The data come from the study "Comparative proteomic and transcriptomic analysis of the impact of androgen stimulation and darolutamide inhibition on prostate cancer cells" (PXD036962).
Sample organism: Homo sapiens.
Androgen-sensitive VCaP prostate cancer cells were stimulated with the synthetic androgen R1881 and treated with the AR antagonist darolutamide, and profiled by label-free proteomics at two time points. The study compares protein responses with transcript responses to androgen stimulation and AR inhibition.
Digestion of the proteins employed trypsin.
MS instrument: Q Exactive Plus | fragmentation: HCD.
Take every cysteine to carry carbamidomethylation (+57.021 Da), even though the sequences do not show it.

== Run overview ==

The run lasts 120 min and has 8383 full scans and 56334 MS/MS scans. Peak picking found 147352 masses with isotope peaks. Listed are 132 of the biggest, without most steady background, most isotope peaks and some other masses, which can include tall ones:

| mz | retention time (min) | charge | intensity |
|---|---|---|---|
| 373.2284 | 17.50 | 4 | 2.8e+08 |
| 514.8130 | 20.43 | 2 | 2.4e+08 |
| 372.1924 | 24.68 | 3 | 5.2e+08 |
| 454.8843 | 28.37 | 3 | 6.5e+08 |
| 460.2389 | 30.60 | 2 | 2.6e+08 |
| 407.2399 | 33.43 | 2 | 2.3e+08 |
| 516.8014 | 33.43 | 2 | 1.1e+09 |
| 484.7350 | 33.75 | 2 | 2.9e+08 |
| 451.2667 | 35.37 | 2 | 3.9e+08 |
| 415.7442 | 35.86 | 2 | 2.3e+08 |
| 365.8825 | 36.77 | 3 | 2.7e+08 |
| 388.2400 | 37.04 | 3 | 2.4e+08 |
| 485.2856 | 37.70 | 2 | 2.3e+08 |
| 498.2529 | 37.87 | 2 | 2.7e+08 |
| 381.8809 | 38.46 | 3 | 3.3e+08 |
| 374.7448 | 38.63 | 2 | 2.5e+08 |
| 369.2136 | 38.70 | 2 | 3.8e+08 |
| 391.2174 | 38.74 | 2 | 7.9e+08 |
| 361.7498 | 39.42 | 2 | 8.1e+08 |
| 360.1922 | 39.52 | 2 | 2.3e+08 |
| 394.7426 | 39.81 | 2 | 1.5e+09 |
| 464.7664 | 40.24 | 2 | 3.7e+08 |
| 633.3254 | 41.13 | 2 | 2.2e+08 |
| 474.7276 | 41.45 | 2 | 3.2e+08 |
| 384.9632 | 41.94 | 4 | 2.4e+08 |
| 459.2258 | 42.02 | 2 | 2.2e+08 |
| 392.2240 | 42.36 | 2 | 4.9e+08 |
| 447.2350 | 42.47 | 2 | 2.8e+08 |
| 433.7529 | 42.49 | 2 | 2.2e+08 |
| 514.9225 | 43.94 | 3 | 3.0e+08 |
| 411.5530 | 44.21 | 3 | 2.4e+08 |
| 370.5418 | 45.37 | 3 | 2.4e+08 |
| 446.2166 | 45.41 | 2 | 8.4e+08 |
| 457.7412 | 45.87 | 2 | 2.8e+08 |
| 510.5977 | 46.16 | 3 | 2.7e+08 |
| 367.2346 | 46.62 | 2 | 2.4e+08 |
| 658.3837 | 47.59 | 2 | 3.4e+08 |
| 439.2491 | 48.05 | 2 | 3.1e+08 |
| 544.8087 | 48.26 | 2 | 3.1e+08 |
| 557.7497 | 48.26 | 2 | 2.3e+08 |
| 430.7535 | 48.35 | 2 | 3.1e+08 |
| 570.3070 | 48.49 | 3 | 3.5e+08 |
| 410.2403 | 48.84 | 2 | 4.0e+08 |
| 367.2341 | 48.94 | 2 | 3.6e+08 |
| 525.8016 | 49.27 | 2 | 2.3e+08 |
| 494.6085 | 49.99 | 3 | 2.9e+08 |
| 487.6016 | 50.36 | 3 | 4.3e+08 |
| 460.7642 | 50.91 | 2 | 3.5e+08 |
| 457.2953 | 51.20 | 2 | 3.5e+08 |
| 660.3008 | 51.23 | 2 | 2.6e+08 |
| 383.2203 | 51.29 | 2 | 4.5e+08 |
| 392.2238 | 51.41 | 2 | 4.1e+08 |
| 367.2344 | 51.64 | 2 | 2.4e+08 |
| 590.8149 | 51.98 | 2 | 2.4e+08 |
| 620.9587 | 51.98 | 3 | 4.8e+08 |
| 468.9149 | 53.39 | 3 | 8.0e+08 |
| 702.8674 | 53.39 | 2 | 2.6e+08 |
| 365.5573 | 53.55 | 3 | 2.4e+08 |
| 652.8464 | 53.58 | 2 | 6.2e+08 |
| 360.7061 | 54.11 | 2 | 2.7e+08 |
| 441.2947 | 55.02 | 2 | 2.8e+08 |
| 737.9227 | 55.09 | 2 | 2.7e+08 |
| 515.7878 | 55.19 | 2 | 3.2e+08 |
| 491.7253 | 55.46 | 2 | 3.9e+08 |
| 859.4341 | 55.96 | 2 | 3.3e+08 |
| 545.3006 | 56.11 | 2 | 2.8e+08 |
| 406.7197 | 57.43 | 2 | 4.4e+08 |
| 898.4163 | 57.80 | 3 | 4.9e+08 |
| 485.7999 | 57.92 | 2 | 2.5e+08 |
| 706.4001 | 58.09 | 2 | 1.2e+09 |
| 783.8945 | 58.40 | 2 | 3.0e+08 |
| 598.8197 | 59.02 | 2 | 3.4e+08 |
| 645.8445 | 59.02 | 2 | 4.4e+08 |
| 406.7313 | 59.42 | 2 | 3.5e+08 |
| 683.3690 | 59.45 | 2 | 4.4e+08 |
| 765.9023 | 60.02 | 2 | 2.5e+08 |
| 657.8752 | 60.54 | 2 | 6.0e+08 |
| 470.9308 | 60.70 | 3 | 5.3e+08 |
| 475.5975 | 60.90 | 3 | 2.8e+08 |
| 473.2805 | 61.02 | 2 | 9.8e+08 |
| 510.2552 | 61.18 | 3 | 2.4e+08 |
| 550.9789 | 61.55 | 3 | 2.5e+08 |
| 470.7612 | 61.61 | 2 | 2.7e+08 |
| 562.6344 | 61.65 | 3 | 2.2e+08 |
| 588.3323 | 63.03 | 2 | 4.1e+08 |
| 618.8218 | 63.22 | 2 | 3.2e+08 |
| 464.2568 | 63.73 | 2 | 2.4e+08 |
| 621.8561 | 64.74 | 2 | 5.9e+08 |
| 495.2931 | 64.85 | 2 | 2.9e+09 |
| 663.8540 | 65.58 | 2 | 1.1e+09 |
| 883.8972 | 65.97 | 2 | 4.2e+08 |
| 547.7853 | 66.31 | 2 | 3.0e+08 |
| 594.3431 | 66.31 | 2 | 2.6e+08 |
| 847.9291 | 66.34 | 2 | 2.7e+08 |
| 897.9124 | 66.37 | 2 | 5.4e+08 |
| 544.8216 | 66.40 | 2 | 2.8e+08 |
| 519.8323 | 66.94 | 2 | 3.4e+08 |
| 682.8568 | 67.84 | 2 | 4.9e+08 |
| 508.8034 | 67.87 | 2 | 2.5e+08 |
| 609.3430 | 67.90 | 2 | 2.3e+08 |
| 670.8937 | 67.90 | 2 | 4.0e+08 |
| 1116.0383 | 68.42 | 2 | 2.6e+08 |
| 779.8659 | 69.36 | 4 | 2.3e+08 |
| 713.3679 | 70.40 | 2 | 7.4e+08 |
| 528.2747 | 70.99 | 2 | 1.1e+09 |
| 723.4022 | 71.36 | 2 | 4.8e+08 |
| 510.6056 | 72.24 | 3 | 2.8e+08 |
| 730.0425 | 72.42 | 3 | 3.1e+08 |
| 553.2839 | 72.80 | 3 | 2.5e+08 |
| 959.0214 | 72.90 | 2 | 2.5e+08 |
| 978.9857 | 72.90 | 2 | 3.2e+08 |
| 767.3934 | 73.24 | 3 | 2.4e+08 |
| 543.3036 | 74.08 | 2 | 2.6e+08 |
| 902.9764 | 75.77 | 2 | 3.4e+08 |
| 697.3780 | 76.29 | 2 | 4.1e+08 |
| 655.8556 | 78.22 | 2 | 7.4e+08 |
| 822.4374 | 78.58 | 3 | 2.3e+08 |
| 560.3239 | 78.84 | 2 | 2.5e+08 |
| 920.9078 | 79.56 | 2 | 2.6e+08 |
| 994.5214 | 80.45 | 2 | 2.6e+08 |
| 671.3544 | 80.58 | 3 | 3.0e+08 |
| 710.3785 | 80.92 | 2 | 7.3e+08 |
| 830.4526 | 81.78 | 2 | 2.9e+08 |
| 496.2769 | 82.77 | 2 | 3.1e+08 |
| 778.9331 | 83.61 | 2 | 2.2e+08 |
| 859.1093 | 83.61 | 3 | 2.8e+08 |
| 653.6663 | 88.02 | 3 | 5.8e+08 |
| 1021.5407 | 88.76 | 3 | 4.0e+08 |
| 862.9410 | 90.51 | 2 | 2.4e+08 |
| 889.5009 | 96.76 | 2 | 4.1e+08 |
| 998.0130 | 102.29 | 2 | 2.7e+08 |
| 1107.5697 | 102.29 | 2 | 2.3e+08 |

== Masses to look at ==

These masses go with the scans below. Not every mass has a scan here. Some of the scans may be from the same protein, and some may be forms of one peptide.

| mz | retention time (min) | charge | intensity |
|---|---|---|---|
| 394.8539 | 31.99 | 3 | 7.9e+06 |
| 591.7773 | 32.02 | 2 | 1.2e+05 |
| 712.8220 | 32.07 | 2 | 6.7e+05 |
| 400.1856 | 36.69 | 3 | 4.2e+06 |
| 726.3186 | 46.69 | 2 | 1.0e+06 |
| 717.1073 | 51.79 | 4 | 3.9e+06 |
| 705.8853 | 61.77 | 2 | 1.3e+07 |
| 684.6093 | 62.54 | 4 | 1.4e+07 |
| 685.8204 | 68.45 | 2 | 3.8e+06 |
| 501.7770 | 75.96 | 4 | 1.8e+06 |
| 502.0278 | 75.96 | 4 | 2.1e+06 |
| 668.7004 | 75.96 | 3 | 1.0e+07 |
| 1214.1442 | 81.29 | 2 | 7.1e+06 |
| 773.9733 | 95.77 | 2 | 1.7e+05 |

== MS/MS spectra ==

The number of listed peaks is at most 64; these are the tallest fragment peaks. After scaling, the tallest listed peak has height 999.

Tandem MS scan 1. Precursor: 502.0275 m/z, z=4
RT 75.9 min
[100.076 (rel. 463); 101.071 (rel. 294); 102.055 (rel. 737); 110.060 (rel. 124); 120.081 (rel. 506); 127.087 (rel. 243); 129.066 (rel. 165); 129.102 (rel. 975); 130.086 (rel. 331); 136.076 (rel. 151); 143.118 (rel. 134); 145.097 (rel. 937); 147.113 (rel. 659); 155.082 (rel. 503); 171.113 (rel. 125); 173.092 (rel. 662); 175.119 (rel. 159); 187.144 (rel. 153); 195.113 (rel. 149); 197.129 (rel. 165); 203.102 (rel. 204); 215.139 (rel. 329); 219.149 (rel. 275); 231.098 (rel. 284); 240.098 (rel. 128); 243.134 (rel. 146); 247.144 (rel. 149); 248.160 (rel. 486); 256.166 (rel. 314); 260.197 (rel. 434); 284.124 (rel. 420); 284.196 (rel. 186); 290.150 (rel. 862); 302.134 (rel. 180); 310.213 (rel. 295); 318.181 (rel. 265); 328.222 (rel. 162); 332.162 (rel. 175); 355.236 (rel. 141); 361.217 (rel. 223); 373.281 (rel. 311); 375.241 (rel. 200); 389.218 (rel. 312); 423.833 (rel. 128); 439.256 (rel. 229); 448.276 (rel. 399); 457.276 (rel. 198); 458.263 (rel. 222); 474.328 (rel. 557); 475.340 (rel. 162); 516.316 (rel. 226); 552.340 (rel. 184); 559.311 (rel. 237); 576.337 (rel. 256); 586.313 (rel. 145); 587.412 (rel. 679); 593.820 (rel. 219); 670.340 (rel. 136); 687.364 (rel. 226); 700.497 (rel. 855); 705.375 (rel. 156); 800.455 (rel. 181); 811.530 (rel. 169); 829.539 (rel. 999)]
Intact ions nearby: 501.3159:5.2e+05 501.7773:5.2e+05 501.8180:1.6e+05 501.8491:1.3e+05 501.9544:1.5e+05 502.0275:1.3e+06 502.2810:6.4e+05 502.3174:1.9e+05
Sequence: KSEIQTLKEEIEQSLTK picked at isotope +1 (99%)
Source protein: E3 ubiquitin/ISG15 ligase TRIM25 (TRIM25, Q14258)
Ion assignments: 147.113 is y1 +K; 248.160 is y2 +T; 448.276 is y4 +SL; 576.337 is y5 +Q; 705.375 is y6 +E; 173.092 is b3^2 +KSE; 458.263 is b4 +I; 586.313 is b5 +Q; 687.364 is b6 +T; 800.455 is b7 +L; 593.820 is b10^2 +KEE; 129.102 is y1-H2O; 130.086 is y1-NH3; 559.311 is y5-NH3; 670.340 is b6-NH3; 101.071 is imm(Q); 102.055 is imm(E)

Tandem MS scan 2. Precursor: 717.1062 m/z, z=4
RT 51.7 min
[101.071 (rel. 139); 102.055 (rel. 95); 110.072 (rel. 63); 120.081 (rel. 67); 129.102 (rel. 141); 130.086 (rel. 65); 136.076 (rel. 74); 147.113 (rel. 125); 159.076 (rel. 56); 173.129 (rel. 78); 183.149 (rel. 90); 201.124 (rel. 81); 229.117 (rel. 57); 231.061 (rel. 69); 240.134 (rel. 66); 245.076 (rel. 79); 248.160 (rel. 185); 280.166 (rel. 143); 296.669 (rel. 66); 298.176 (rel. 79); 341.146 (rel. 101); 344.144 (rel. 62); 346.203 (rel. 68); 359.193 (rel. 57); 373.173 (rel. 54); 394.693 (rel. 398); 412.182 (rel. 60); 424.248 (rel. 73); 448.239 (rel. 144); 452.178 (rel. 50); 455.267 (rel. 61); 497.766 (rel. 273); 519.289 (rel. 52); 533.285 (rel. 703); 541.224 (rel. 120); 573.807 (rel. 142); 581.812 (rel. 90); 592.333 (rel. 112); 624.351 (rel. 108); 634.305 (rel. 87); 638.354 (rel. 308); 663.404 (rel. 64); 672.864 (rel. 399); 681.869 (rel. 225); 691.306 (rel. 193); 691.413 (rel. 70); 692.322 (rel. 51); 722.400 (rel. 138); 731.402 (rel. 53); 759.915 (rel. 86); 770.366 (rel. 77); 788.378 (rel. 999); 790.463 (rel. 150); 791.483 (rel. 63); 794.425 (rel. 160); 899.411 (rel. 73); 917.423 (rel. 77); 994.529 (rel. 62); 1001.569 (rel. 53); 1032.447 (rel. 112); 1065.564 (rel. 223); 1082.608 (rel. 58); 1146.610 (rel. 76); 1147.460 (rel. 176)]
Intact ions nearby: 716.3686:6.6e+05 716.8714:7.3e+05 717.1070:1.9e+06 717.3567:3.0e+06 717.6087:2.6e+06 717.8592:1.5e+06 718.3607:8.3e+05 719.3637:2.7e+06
Sequence: RLGQHVVGM[+15.9949]APLSVGSLDDEPGGEAETK (99%)
Source protein: Elongation factor Ts, mitochondrial (TSFM, P43897)
Ion assignments: 147.113 is y1 +K; 248.160 is y2 +T; 448.239 is y4 +AE; 634.305 is y6 +GE; 788.378 is y8 +PG; 394.693 is y8^2; 917.423 is y9 +E; 1032.447 is y10 +D; 592.333 is b5; 296.669 is b5^2; 346.203 is b6^2 +V; 790.463 is b7 +V; 424.248 is b8^2 +G; 994.529 is b9 +M[+15.9949]; 497.766 is b9^2; 1065.564 is b10 +A; 533.285 is b10^2; 581.812 is b11^2 +P; 638.354 is b12^2 +L; 681.869 is b13^2 +S; 731.402 is b14^2 +V; 759.915 is b15^2 +G; 129.102 is y1-H2O; 130.086 is y1-NH3; 359.193 is y3-H2O; 770.366 is y8-H2O; 899.411 is y9-H2O; 1001.569 is b10-CH4SO; 672.864 is b13-H2O^2; 722.400 is b14-H2O^2; 794.425 is b16-H2O^2; 173.129 is int. LS-CO; 201.124 is int. LS; 229.117 is int. LD; 231.061 is int. DD; 245.076 is int. DE; 280.166 is int. PLS-H2O; 298.176 is int. PLS; 341.146 is int. EPGG; 344.144 is int. LDD; 373.173 is int. GSLD; 412.182 is int. PGGEA; 541.224 is int. PGGEAE; 101.071 is imm(Q); 102.055 is imm(E); 110.072 is imm(H)

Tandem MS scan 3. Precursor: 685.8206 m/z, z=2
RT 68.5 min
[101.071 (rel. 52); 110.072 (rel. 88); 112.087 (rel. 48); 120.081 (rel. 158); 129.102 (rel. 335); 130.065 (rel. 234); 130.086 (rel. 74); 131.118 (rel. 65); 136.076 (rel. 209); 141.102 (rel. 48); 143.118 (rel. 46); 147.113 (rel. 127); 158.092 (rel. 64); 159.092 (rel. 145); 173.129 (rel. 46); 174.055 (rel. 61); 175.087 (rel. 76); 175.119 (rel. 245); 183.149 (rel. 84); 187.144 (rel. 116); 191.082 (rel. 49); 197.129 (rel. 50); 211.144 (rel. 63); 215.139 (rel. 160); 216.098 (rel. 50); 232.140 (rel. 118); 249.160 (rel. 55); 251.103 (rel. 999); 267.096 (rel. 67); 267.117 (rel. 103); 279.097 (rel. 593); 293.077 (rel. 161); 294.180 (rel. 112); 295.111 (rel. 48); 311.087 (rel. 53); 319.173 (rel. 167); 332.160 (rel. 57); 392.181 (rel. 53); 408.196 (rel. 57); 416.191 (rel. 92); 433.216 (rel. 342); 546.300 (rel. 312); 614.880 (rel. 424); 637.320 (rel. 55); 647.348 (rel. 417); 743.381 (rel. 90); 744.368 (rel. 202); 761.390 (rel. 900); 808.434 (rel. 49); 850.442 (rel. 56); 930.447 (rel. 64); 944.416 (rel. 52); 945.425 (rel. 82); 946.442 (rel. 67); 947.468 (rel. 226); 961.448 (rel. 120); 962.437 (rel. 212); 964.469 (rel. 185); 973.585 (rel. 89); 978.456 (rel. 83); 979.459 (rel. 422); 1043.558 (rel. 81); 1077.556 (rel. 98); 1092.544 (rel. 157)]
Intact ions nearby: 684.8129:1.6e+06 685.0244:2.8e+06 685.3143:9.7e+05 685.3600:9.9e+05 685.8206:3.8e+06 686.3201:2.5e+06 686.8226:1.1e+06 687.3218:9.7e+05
Sequence: DYIW[+31.9898]NTLNSGR (90%)
Source protein: Citrate synthase, mitochondrial (CS, O75390)
Ion assignments: 175.119 is y1 +R; 232.140 is y2 +G; 319.173 is y3 +S; 433.216 is y4 +N; 546.300 is y5 +L; 647.348 is y6 +T; 761.390 is y7 +N; 979.459 is y8 +W[+31.9898]; 1092.544 is y9 +I; 279.097 is b2 +DY; 392.181 is b3 +I; 158.092 is y1-NH3; 416.191 is y4-NH3; 743.381 is y7-H2O; 744.368 is y7-NH3; 961.448 is y8-H2O; 962.437 is y8-NH3; 251.103 is a2; 187.144 is int. TL-CO; 197.129 is int. TL-H2O; 215.139 is int. TL; 216.098 is int. NT; 332.160 is int. IW[+31.9898]; 112.087 is imm(R-NH3); 136.076 is imm(Y); 159.092 is imm(W)

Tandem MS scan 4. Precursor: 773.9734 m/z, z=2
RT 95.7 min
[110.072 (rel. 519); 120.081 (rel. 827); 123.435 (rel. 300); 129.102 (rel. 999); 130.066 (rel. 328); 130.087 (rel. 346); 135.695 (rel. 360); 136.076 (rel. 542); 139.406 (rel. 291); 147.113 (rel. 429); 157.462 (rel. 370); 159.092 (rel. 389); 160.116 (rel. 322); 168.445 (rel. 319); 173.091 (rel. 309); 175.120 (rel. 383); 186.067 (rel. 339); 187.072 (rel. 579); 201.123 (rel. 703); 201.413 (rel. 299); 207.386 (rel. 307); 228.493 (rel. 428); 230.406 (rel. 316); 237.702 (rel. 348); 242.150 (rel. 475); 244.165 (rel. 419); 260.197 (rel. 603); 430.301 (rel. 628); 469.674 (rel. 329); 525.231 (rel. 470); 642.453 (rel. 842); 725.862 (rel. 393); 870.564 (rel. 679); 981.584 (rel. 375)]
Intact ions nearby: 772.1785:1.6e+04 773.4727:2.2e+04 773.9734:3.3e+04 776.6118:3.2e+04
Sequence: no reliable match

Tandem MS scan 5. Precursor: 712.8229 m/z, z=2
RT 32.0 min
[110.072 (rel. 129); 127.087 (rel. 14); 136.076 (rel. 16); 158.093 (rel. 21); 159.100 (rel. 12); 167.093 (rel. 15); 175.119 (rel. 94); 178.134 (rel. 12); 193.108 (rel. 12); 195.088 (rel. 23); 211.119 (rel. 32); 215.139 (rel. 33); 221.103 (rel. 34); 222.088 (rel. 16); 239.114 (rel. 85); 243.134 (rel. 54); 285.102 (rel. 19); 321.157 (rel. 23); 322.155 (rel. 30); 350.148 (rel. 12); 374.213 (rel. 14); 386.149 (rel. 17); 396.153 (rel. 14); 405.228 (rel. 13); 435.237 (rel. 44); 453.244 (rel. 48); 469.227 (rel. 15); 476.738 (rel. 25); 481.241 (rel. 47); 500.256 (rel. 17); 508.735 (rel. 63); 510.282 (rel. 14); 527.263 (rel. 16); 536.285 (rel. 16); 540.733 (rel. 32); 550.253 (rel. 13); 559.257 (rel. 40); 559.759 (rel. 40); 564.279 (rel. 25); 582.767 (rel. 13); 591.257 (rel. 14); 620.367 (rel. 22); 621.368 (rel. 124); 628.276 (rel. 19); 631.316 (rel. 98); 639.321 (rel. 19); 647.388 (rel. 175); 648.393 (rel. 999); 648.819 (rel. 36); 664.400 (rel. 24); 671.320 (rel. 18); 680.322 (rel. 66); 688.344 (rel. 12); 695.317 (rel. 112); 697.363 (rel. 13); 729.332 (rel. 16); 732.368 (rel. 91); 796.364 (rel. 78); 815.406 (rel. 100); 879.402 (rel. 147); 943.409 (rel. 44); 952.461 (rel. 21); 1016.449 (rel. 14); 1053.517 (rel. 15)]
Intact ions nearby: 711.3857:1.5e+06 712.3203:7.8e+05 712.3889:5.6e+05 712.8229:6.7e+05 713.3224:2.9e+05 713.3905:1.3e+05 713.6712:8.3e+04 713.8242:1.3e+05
Sequence: ELTHM[+15.9949]EYDLEK picked at isotope +1 (25%)
Source protein: Dystonin (DST, Q03001), if the peptide is right
Ion assignments: 796.364 is y6; 943.409 is y7 +M[+15.9949]; 540.733 is y8^2 +H; 591.257 is y9^2 +T; 243.134 is b2 +EL; 481.241 is b4 +TH; 628.276 is b5 +M[+15.9949]; 508.735 is y8-CH4SO^2; 564.279 is b5-CH4SO; 215.139 is a2; 453.244 is a4; 680.322 is prec-CH4SO^2; 110.072 is imm(H); 136.076 is imm(Y)

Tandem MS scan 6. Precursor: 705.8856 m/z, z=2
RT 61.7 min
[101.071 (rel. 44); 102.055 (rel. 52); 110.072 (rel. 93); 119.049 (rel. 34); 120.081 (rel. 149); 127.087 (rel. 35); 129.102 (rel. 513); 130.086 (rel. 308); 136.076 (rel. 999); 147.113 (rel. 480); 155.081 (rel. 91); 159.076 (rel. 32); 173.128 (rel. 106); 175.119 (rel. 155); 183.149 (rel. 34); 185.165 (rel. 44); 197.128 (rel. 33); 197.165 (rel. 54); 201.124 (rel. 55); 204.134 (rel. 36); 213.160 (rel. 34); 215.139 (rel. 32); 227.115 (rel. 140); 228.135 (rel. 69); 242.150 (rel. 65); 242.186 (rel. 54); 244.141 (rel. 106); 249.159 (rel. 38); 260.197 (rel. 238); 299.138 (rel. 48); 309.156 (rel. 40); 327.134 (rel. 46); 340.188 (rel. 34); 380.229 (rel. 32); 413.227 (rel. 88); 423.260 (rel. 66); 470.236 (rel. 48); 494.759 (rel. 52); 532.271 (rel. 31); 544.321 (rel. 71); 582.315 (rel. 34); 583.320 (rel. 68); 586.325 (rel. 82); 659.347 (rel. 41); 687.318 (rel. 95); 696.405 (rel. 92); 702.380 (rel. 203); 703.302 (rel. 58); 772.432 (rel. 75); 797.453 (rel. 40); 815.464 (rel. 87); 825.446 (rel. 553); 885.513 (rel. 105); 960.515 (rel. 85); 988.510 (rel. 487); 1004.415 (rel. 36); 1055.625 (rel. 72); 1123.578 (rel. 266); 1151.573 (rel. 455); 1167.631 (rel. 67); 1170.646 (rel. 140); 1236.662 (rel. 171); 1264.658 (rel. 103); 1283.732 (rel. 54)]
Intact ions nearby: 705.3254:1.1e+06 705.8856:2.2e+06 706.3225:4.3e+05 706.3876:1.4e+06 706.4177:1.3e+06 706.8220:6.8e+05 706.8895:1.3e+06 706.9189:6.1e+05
Sequence: SRPELLEYYIK (99%)
Source protein: E3 ubiquitin/ISG15 ligase TRIM25 (TRIM25, Q14258)
Ion assignments: 147.113 is y1 +K; 260.197 is y2 +I; 423.260 is y3 +Y; 586.325 is y4 +Y; 1167.631 is y9; 244.141 is b2 +SR; 470.236 is b4 +PE; 583.320 is b5 +L; 696.405 is b6 +L; 825.446 is b7 +E; 413.227 is b7^2; 988.510 is b8 +Y; 494.759 is b8^2; 1151.573 is b9 +Y; 1264.658 is b10 +I; 129.102 is y1-H2O; 130.086 is y1-NH3; 242.186 is y2-H2O; 227.115 is b2-NH3; 797.453 is a7; 960.515 is a8; 1123.578 is a9; 1236.662 is a10; 299.138 is int. YY-CO; 327.134 is int. YY; 340.188 is int. PEL; 582.315 is int. PELLE; 102.055 is imm(E); 136.076 is imm(Y)

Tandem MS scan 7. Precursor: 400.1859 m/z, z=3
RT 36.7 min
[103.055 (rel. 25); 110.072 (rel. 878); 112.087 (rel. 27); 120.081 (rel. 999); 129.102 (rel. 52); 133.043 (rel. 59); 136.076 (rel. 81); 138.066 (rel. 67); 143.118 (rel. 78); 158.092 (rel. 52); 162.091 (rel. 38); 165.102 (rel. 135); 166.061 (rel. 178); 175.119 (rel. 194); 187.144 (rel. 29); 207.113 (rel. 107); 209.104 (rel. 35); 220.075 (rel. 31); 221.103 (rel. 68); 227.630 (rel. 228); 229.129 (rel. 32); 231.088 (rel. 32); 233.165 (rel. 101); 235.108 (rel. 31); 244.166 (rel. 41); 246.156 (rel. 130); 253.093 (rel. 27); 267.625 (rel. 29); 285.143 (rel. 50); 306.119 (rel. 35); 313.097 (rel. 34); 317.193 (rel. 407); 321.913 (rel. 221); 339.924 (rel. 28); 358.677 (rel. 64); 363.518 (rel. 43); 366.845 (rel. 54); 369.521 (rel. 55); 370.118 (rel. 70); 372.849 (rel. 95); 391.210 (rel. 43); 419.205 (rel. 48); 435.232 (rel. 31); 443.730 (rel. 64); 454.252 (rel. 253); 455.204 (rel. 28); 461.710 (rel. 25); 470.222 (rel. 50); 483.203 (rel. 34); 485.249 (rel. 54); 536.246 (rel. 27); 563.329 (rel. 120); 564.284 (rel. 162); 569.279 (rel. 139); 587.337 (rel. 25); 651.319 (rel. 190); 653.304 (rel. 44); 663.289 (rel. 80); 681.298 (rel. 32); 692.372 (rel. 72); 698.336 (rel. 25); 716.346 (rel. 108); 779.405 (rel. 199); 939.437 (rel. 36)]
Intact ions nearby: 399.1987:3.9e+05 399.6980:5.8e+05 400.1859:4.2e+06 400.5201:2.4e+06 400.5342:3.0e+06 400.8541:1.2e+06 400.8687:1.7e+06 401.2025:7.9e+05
Sequence: [+27.9949]-HM[+15.9949]GLFDHAAR (90%)
Source protein: Isocitrate dehydrogenase [NAD] subunit alpha, mitochondrial (IDH3A, P50213)
Ion assignments: 175.119 is y1 +R; 246.156 is y2 +A; 317.193 is y3 +A; 454.252 is y4 +H; 227.630 is y4^2; 569.279 is y5 +D; 285.143 is y5^2; 716.346 is y6 +F; 358.677 is y6^2; 443.730 is y8^2 +GL; 166.061 is b1 +[+27.9949]-H; 313.097 is b2 +M[+15.9949]; 370.118 is b3 +G; 483.203 is b4 +L; 158.092 is y1-NH3; 229.129 is y2-NH3; 698.336 is y6-H2O; 306.119 is b3-CH4SO; 419.205 is b4-CH4SO; 681.298 is b6-CH4SO; 138.066 is a1; 455.204 is a4; 209.104 is int. HA; 253.093 is int. DH; 110.072 is imm(H); 112.087 is imm(R-NH3); 120.081 is imm(F)

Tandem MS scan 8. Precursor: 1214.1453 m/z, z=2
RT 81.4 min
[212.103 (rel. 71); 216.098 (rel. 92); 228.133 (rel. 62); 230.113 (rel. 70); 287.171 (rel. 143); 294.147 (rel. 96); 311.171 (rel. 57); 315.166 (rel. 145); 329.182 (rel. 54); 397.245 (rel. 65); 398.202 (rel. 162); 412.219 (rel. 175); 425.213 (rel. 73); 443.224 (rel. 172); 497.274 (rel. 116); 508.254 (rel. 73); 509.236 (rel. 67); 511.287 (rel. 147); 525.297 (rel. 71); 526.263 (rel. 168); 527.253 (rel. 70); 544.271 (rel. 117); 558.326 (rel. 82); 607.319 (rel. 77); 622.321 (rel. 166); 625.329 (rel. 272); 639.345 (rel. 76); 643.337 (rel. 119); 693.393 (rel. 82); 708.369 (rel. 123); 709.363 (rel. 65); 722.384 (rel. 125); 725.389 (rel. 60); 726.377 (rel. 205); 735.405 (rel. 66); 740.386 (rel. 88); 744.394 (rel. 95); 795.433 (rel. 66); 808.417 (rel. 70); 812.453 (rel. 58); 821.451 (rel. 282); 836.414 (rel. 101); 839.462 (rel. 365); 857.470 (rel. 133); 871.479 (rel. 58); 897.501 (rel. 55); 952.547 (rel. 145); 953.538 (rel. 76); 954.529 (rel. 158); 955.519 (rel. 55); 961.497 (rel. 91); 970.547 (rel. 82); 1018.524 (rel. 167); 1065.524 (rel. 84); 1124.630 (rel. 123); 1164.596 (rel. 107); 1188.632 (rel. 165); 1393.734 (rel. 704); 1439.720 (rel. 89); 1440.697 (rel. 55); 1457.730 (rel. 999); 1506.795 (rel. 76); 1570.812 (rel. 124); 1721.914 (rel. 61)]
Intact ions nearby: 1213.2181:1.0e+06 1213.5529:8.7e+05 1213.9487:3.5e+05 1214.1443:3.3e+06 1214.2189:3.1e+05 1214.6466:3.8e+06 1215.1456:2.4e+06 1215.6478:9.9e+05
Sequence: TGGVQTVTLIPGDGIGPEISAAVM[+15.9949]K (99%)
Source protein: Isocitrate dehydrogenase [NAD] subunit alpha, mitochondrial (IDH3A, P50213)
Ion assignments: 294.147 is y2 +M[+15.9949]K; 622.321 is y6; 735.405 is y7 +I; 961.497 is y9 +PE; 1018.524 is y10 +G; 1188.632 is y12 +GI; 1457.730 is y15 +PGD; 1570.812 is y16 +I; 216.098 is b3 +TGG; 315.166 is b4 +V; 443.224 is b5 +Q; 544.271 is b6 +T; 643.337 is b7 +V; 744.394 is b8 +T; 857.470 is b9 +L; 970.547 is b10 +I; 1124.630 is b12 +PG; 558.326 is y6-CH4SO; 897.501 is y9-CH4SO; 954.529 is y10-CH4SO; 1393.734 is y15-CH4SO; 1439.720 is y15-H2O; 1440.697 is y15-NH3; 425.213 is b5-H2O; 526.263 is b6-H2O; 625.329 is b7-H2O; 726.377 is b8-H2O; 839.462 is b9-H2O; 952.547 is b10-H2O; 953.538 is b10-NH3; 287.171 is a4; 212.103 is int. QT-H2O; 228.133 is int. VQ; 230.113 is int. QT; 311.171 is int. VQT-H2O; 329.182 is int. VQT

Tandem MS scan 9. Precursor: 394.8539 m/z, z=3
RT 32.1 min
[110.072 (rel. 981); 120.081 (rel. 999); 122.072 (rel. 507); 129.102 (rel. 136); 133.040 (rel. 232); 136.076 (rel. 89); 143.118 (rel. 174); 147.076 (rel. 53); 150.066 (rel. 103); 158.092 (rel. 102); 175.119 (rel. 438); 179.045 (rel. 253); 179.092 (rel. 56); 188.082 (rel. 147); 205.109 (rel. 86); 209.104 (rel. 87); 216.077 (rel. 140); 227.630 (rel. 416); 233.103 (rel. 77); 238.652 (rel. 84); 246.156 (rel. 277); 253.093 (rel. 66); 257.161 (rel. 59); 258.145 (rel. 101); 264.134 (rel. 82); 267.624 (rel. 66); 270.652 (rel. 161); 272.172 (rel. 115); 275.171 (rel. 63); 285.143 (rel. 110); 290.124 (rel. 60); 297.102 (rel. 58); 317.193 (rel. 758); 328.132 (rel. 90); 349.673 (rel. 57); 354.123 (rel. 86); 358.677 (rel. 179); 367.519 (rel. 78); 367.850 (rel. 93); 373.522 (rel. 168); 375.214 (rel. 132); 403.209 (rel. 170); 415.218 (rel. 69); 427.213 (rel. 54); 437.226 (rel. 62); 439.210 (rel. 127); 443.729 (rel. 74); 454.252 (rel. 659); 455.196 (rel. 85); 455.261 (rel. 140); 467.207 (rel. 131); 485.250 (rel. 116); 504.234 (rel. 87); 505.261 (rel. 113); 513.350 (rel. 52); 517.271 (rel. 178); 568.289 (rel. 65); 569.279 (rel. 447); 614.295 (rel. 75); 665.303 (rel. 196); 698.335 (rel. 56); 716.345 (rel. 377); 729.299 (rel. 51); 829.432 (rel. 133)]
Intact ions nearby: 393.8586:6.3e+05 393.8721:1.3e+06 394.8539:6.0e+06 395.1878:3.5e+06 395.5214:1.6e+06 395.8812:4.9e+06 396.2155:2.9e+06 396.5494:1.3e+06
Compared with scan 7, this peptide measures about 16.00 Da lighter. Recurring here: that scan's y3, y4, y4^2, y5, y5^2, y6, y6^2 and y8^2. Moved by the same mass: scan 7's b2 to 297.102, b3 to 354.123, b4 to 467.207.
Sequence: [+27.9949]-HMGLFDHAAR (85%)
Source protein: Isocitrate dehydrogenase [NAD] subunit alpha, mitochondrial (IDH3A, P50213)
Ion assignments: 175.119 is y1 +R; 246.156 is y2 +A; 317.193 is y3 +A; 454.252 is y4 +H; 227.630 is y4^2; 569.279 is y5 +D; 285.143 is y5^2; 716.345 is y6 +F; 358.677 is y6^2; 829.432 is y7 +L; 415.218 is y7^2; 443.729 is y8^2 +G; 297.102 is b2 +[+27.9949]-HM; 354.123 is b3 +G; 467.207 is b4 +L; 729.299 is b6 +FD; 158.092 is y1-NH3; 437.226 is y4-NH3; 698.335 is y6-H2O; 349.673 is y6-H2O^2; 439.210 is a4; 209.104 is int. HA; 253.093 is int. DH; 110.072 is imm(H); 120.081 is imm(F)

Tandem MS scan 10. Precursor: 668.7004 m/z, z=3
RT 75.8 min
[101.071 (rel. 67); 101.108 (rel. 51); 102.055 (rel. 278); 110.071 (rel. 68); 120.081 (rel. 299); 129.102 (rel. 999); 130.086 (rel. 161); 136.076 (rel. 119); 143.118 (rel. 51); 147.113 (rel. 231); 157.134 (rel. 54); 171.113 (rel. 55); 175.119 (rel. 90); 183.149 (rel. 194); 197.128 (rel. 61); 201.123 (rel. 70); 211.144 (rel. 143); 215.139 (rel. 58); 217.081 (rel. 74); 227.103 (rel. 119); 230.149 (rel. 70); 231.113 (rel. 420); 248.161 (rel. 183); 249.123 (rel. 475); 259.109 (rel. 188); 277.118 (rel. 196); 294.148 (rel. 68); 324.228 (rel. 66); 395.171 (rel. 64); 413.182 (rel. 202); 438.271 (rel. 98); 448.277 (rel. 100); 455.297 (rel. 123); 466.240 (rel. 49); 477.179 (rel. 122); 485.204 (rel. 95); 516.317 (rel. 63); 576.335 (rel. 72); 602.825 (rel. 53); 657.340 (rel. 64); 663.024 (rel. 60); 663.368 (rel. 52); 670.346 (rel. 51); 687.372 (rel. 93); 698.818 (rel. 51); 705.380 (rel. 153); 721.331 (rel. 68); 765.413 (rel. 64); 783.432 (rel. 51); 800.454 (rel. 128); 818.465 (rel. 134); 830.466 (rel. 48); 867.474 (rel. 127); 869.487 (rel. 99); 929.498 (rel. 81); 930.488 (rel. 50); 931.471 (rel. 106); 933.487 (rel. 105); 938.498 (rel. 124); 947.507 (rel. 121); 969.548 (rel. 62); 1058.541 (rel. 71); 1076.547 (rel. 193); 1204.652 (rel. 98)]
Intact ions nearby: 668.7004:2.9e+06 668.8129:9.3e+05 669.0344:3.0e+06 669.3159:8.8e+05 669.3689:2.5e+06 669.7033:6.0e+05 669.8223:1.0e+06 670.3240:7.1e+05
Sequence: KSEIQTLKEEIEQSLTK (99%)
Source protein: E3 ubiquitin/ISG15 ligase TRIM25 (TRIM25, Q14258)
Ion assignments: 147.113 is y1 +K; 248.161 is y2 +T; 448.277 is y4 +SL; 576.335 is y5 +Q; 705.380 is y6 +E; 818.465 is y7 +I; 947.507 is y8 +E; 1076.547 is y9 +E; 1204.652 is y10 +K; 602.825 is y10^2; 830.466 is y14^2; 938.498 is y16^2 +SE; 687.372 is b6; 800.454 is b7 +L; 929.498 is b16^2; 129.102 is y1-H2O; 130.086 is y1-NH3; 230.149 is y2-H2O; 930.488 is y8-NH3; 1058.541 is y9-H2O; 765.413 is y13-NH3^2; 670.346 is b6-NH3; 783.432 is b7-NH3; 101.108 is a1; 663.024 is prec-NH3^3; 101.071 is imm(Q); 102.055 is imm(E)

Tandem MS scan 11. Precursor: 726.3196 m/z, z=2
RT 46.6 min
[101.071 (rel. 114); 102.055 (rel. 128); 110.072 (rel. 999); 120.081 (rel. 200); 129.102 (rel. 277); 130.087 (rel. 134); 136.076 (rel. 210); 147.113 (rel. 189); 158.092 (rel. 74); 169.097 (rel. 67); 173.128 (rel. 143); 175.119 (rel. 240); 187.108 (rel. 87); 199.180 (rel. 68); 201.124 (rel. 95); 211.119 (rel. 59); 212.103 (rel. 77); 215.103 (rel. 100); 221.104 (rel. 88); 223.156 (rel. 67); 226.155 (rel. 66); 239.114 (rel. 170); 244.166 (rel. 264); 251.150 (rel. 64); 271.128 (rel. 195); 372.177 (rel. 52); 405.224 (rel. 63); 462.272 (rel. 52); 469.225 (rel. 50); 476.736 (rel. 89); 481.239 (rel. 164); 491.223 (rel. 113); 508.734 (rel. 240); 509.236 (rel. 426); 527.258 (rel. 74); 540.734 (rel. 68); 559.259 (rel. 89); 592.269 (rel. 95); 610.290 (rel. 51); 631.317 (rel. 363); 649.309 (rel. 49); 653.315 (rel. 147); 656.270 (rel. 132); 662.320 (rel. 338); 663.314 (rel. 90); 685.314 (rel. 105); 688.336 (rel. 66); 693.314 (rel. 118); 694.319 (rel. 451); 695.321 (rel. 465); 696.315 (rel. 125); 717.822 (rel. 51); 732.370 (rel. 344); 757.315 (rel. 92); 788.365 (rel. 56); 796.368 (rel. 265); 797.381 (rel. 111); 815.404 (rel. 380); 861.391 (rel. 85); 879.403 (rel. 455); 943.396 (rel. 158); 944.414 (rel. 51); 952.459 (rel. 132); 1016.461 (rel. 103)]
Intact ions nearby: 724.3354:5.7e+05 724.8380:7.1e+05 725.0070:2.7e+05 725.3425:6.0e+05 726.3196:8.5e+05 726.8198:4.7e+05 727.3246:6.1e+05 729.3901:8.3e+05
Sequence: [+27.9949]-ELTHM[+15.9949]EYDLEK (30%)
Source protein: Dystonin (DST, Q03001), if the peptide is right
Ion assignments: 147.113 is y1 +K; 796.368 is y6; 943.396 is y7 +M[+15.9949]; 540.734 is y8^2 +H; 271.128 is b2 +[+27.9949]-EL; 372.177 is b3 +T; 509.236 is b4 +H; 656.270 is b5 +M[+15.9949]; 129.102 is y1-H2O; 130.087 is y1-NH3; 649.309 is y5-H2O; 879.403 is y7-CH4SO; 1016.461 is y8-CH4SO; 508.734 is y8-CH4SO^2; 491.223 is b4-H2O; 592.269 is b5-CH4SO; 481.239 is a4; 694.319 is prec-CH4SO^2; 102.055 is imm(E); 110.072 is imm(H); 136.076 is imm(Y)

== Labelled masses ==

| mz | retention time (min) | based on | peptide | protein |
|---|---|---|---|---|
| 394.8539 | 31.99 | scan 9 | [+27.9949]-HMGLFDHAAR | IDH3A |
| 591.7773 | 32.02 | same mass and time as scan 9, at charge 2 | [+27.9949]-HMGLFDHAAR | IDH3A |
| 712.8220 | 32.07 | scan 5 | ELTHM[+15.9949]EYDLEK picked at isotope +1 (only a guess) | DST, if the peptide is right |
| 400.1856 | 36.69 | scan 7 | [+27.9949]-HM[+15.9949]GLFDHAAR | IDH3A |
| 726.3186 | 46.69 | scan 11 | [+27.9949]-ELTHM[+15.9949]EYDLEK (only a guess) | DST, if the peptide is right |
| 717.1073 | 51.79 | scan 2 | RLGQHVVGM[+15.9949]APLSVGSLDDEPGGEAETK | TSFM |
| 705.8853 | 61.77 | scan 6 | SRPELLEYYIK | TRIM25 |
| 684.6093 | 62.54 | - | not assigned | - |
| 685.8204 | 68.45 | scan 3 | DYIW[+31.9898]NTLNSGR | CS |
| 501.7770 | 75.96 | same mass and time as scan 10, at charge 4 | KSEIQTLKEEIEQSLTK | TRIM25 |
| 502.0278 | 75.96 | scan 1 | KSEIQTLKEEIEQSLTK picked at isotope +1 | TRIM25 |
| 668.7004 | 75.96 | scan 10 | KSEIQTLKEEIEQSLTK | TRIM25 |
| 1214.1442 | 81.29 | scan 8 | TGGVQTVTLIPGDGIGPEISAAVM[+15.9949]K | IDH3A |
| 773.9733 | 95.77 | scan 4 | not assigned | - |

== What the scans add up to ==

- Scans 1, 6 and 10: 2 peptides of E3 ubiquitin/ISG15 ligase TRIM25 (TRIM25, Q14258). These scans cover residues 285-301 and 448-458 of its 630 residues.
- Scans 7, 8 and 9: 2 peptides of Isocitrate dehydrogenase [NAD] subunit alpha, mitochondrial (IDH3A, P50213). These scans cover residues 28-52 and 317-326 of its 366 residues.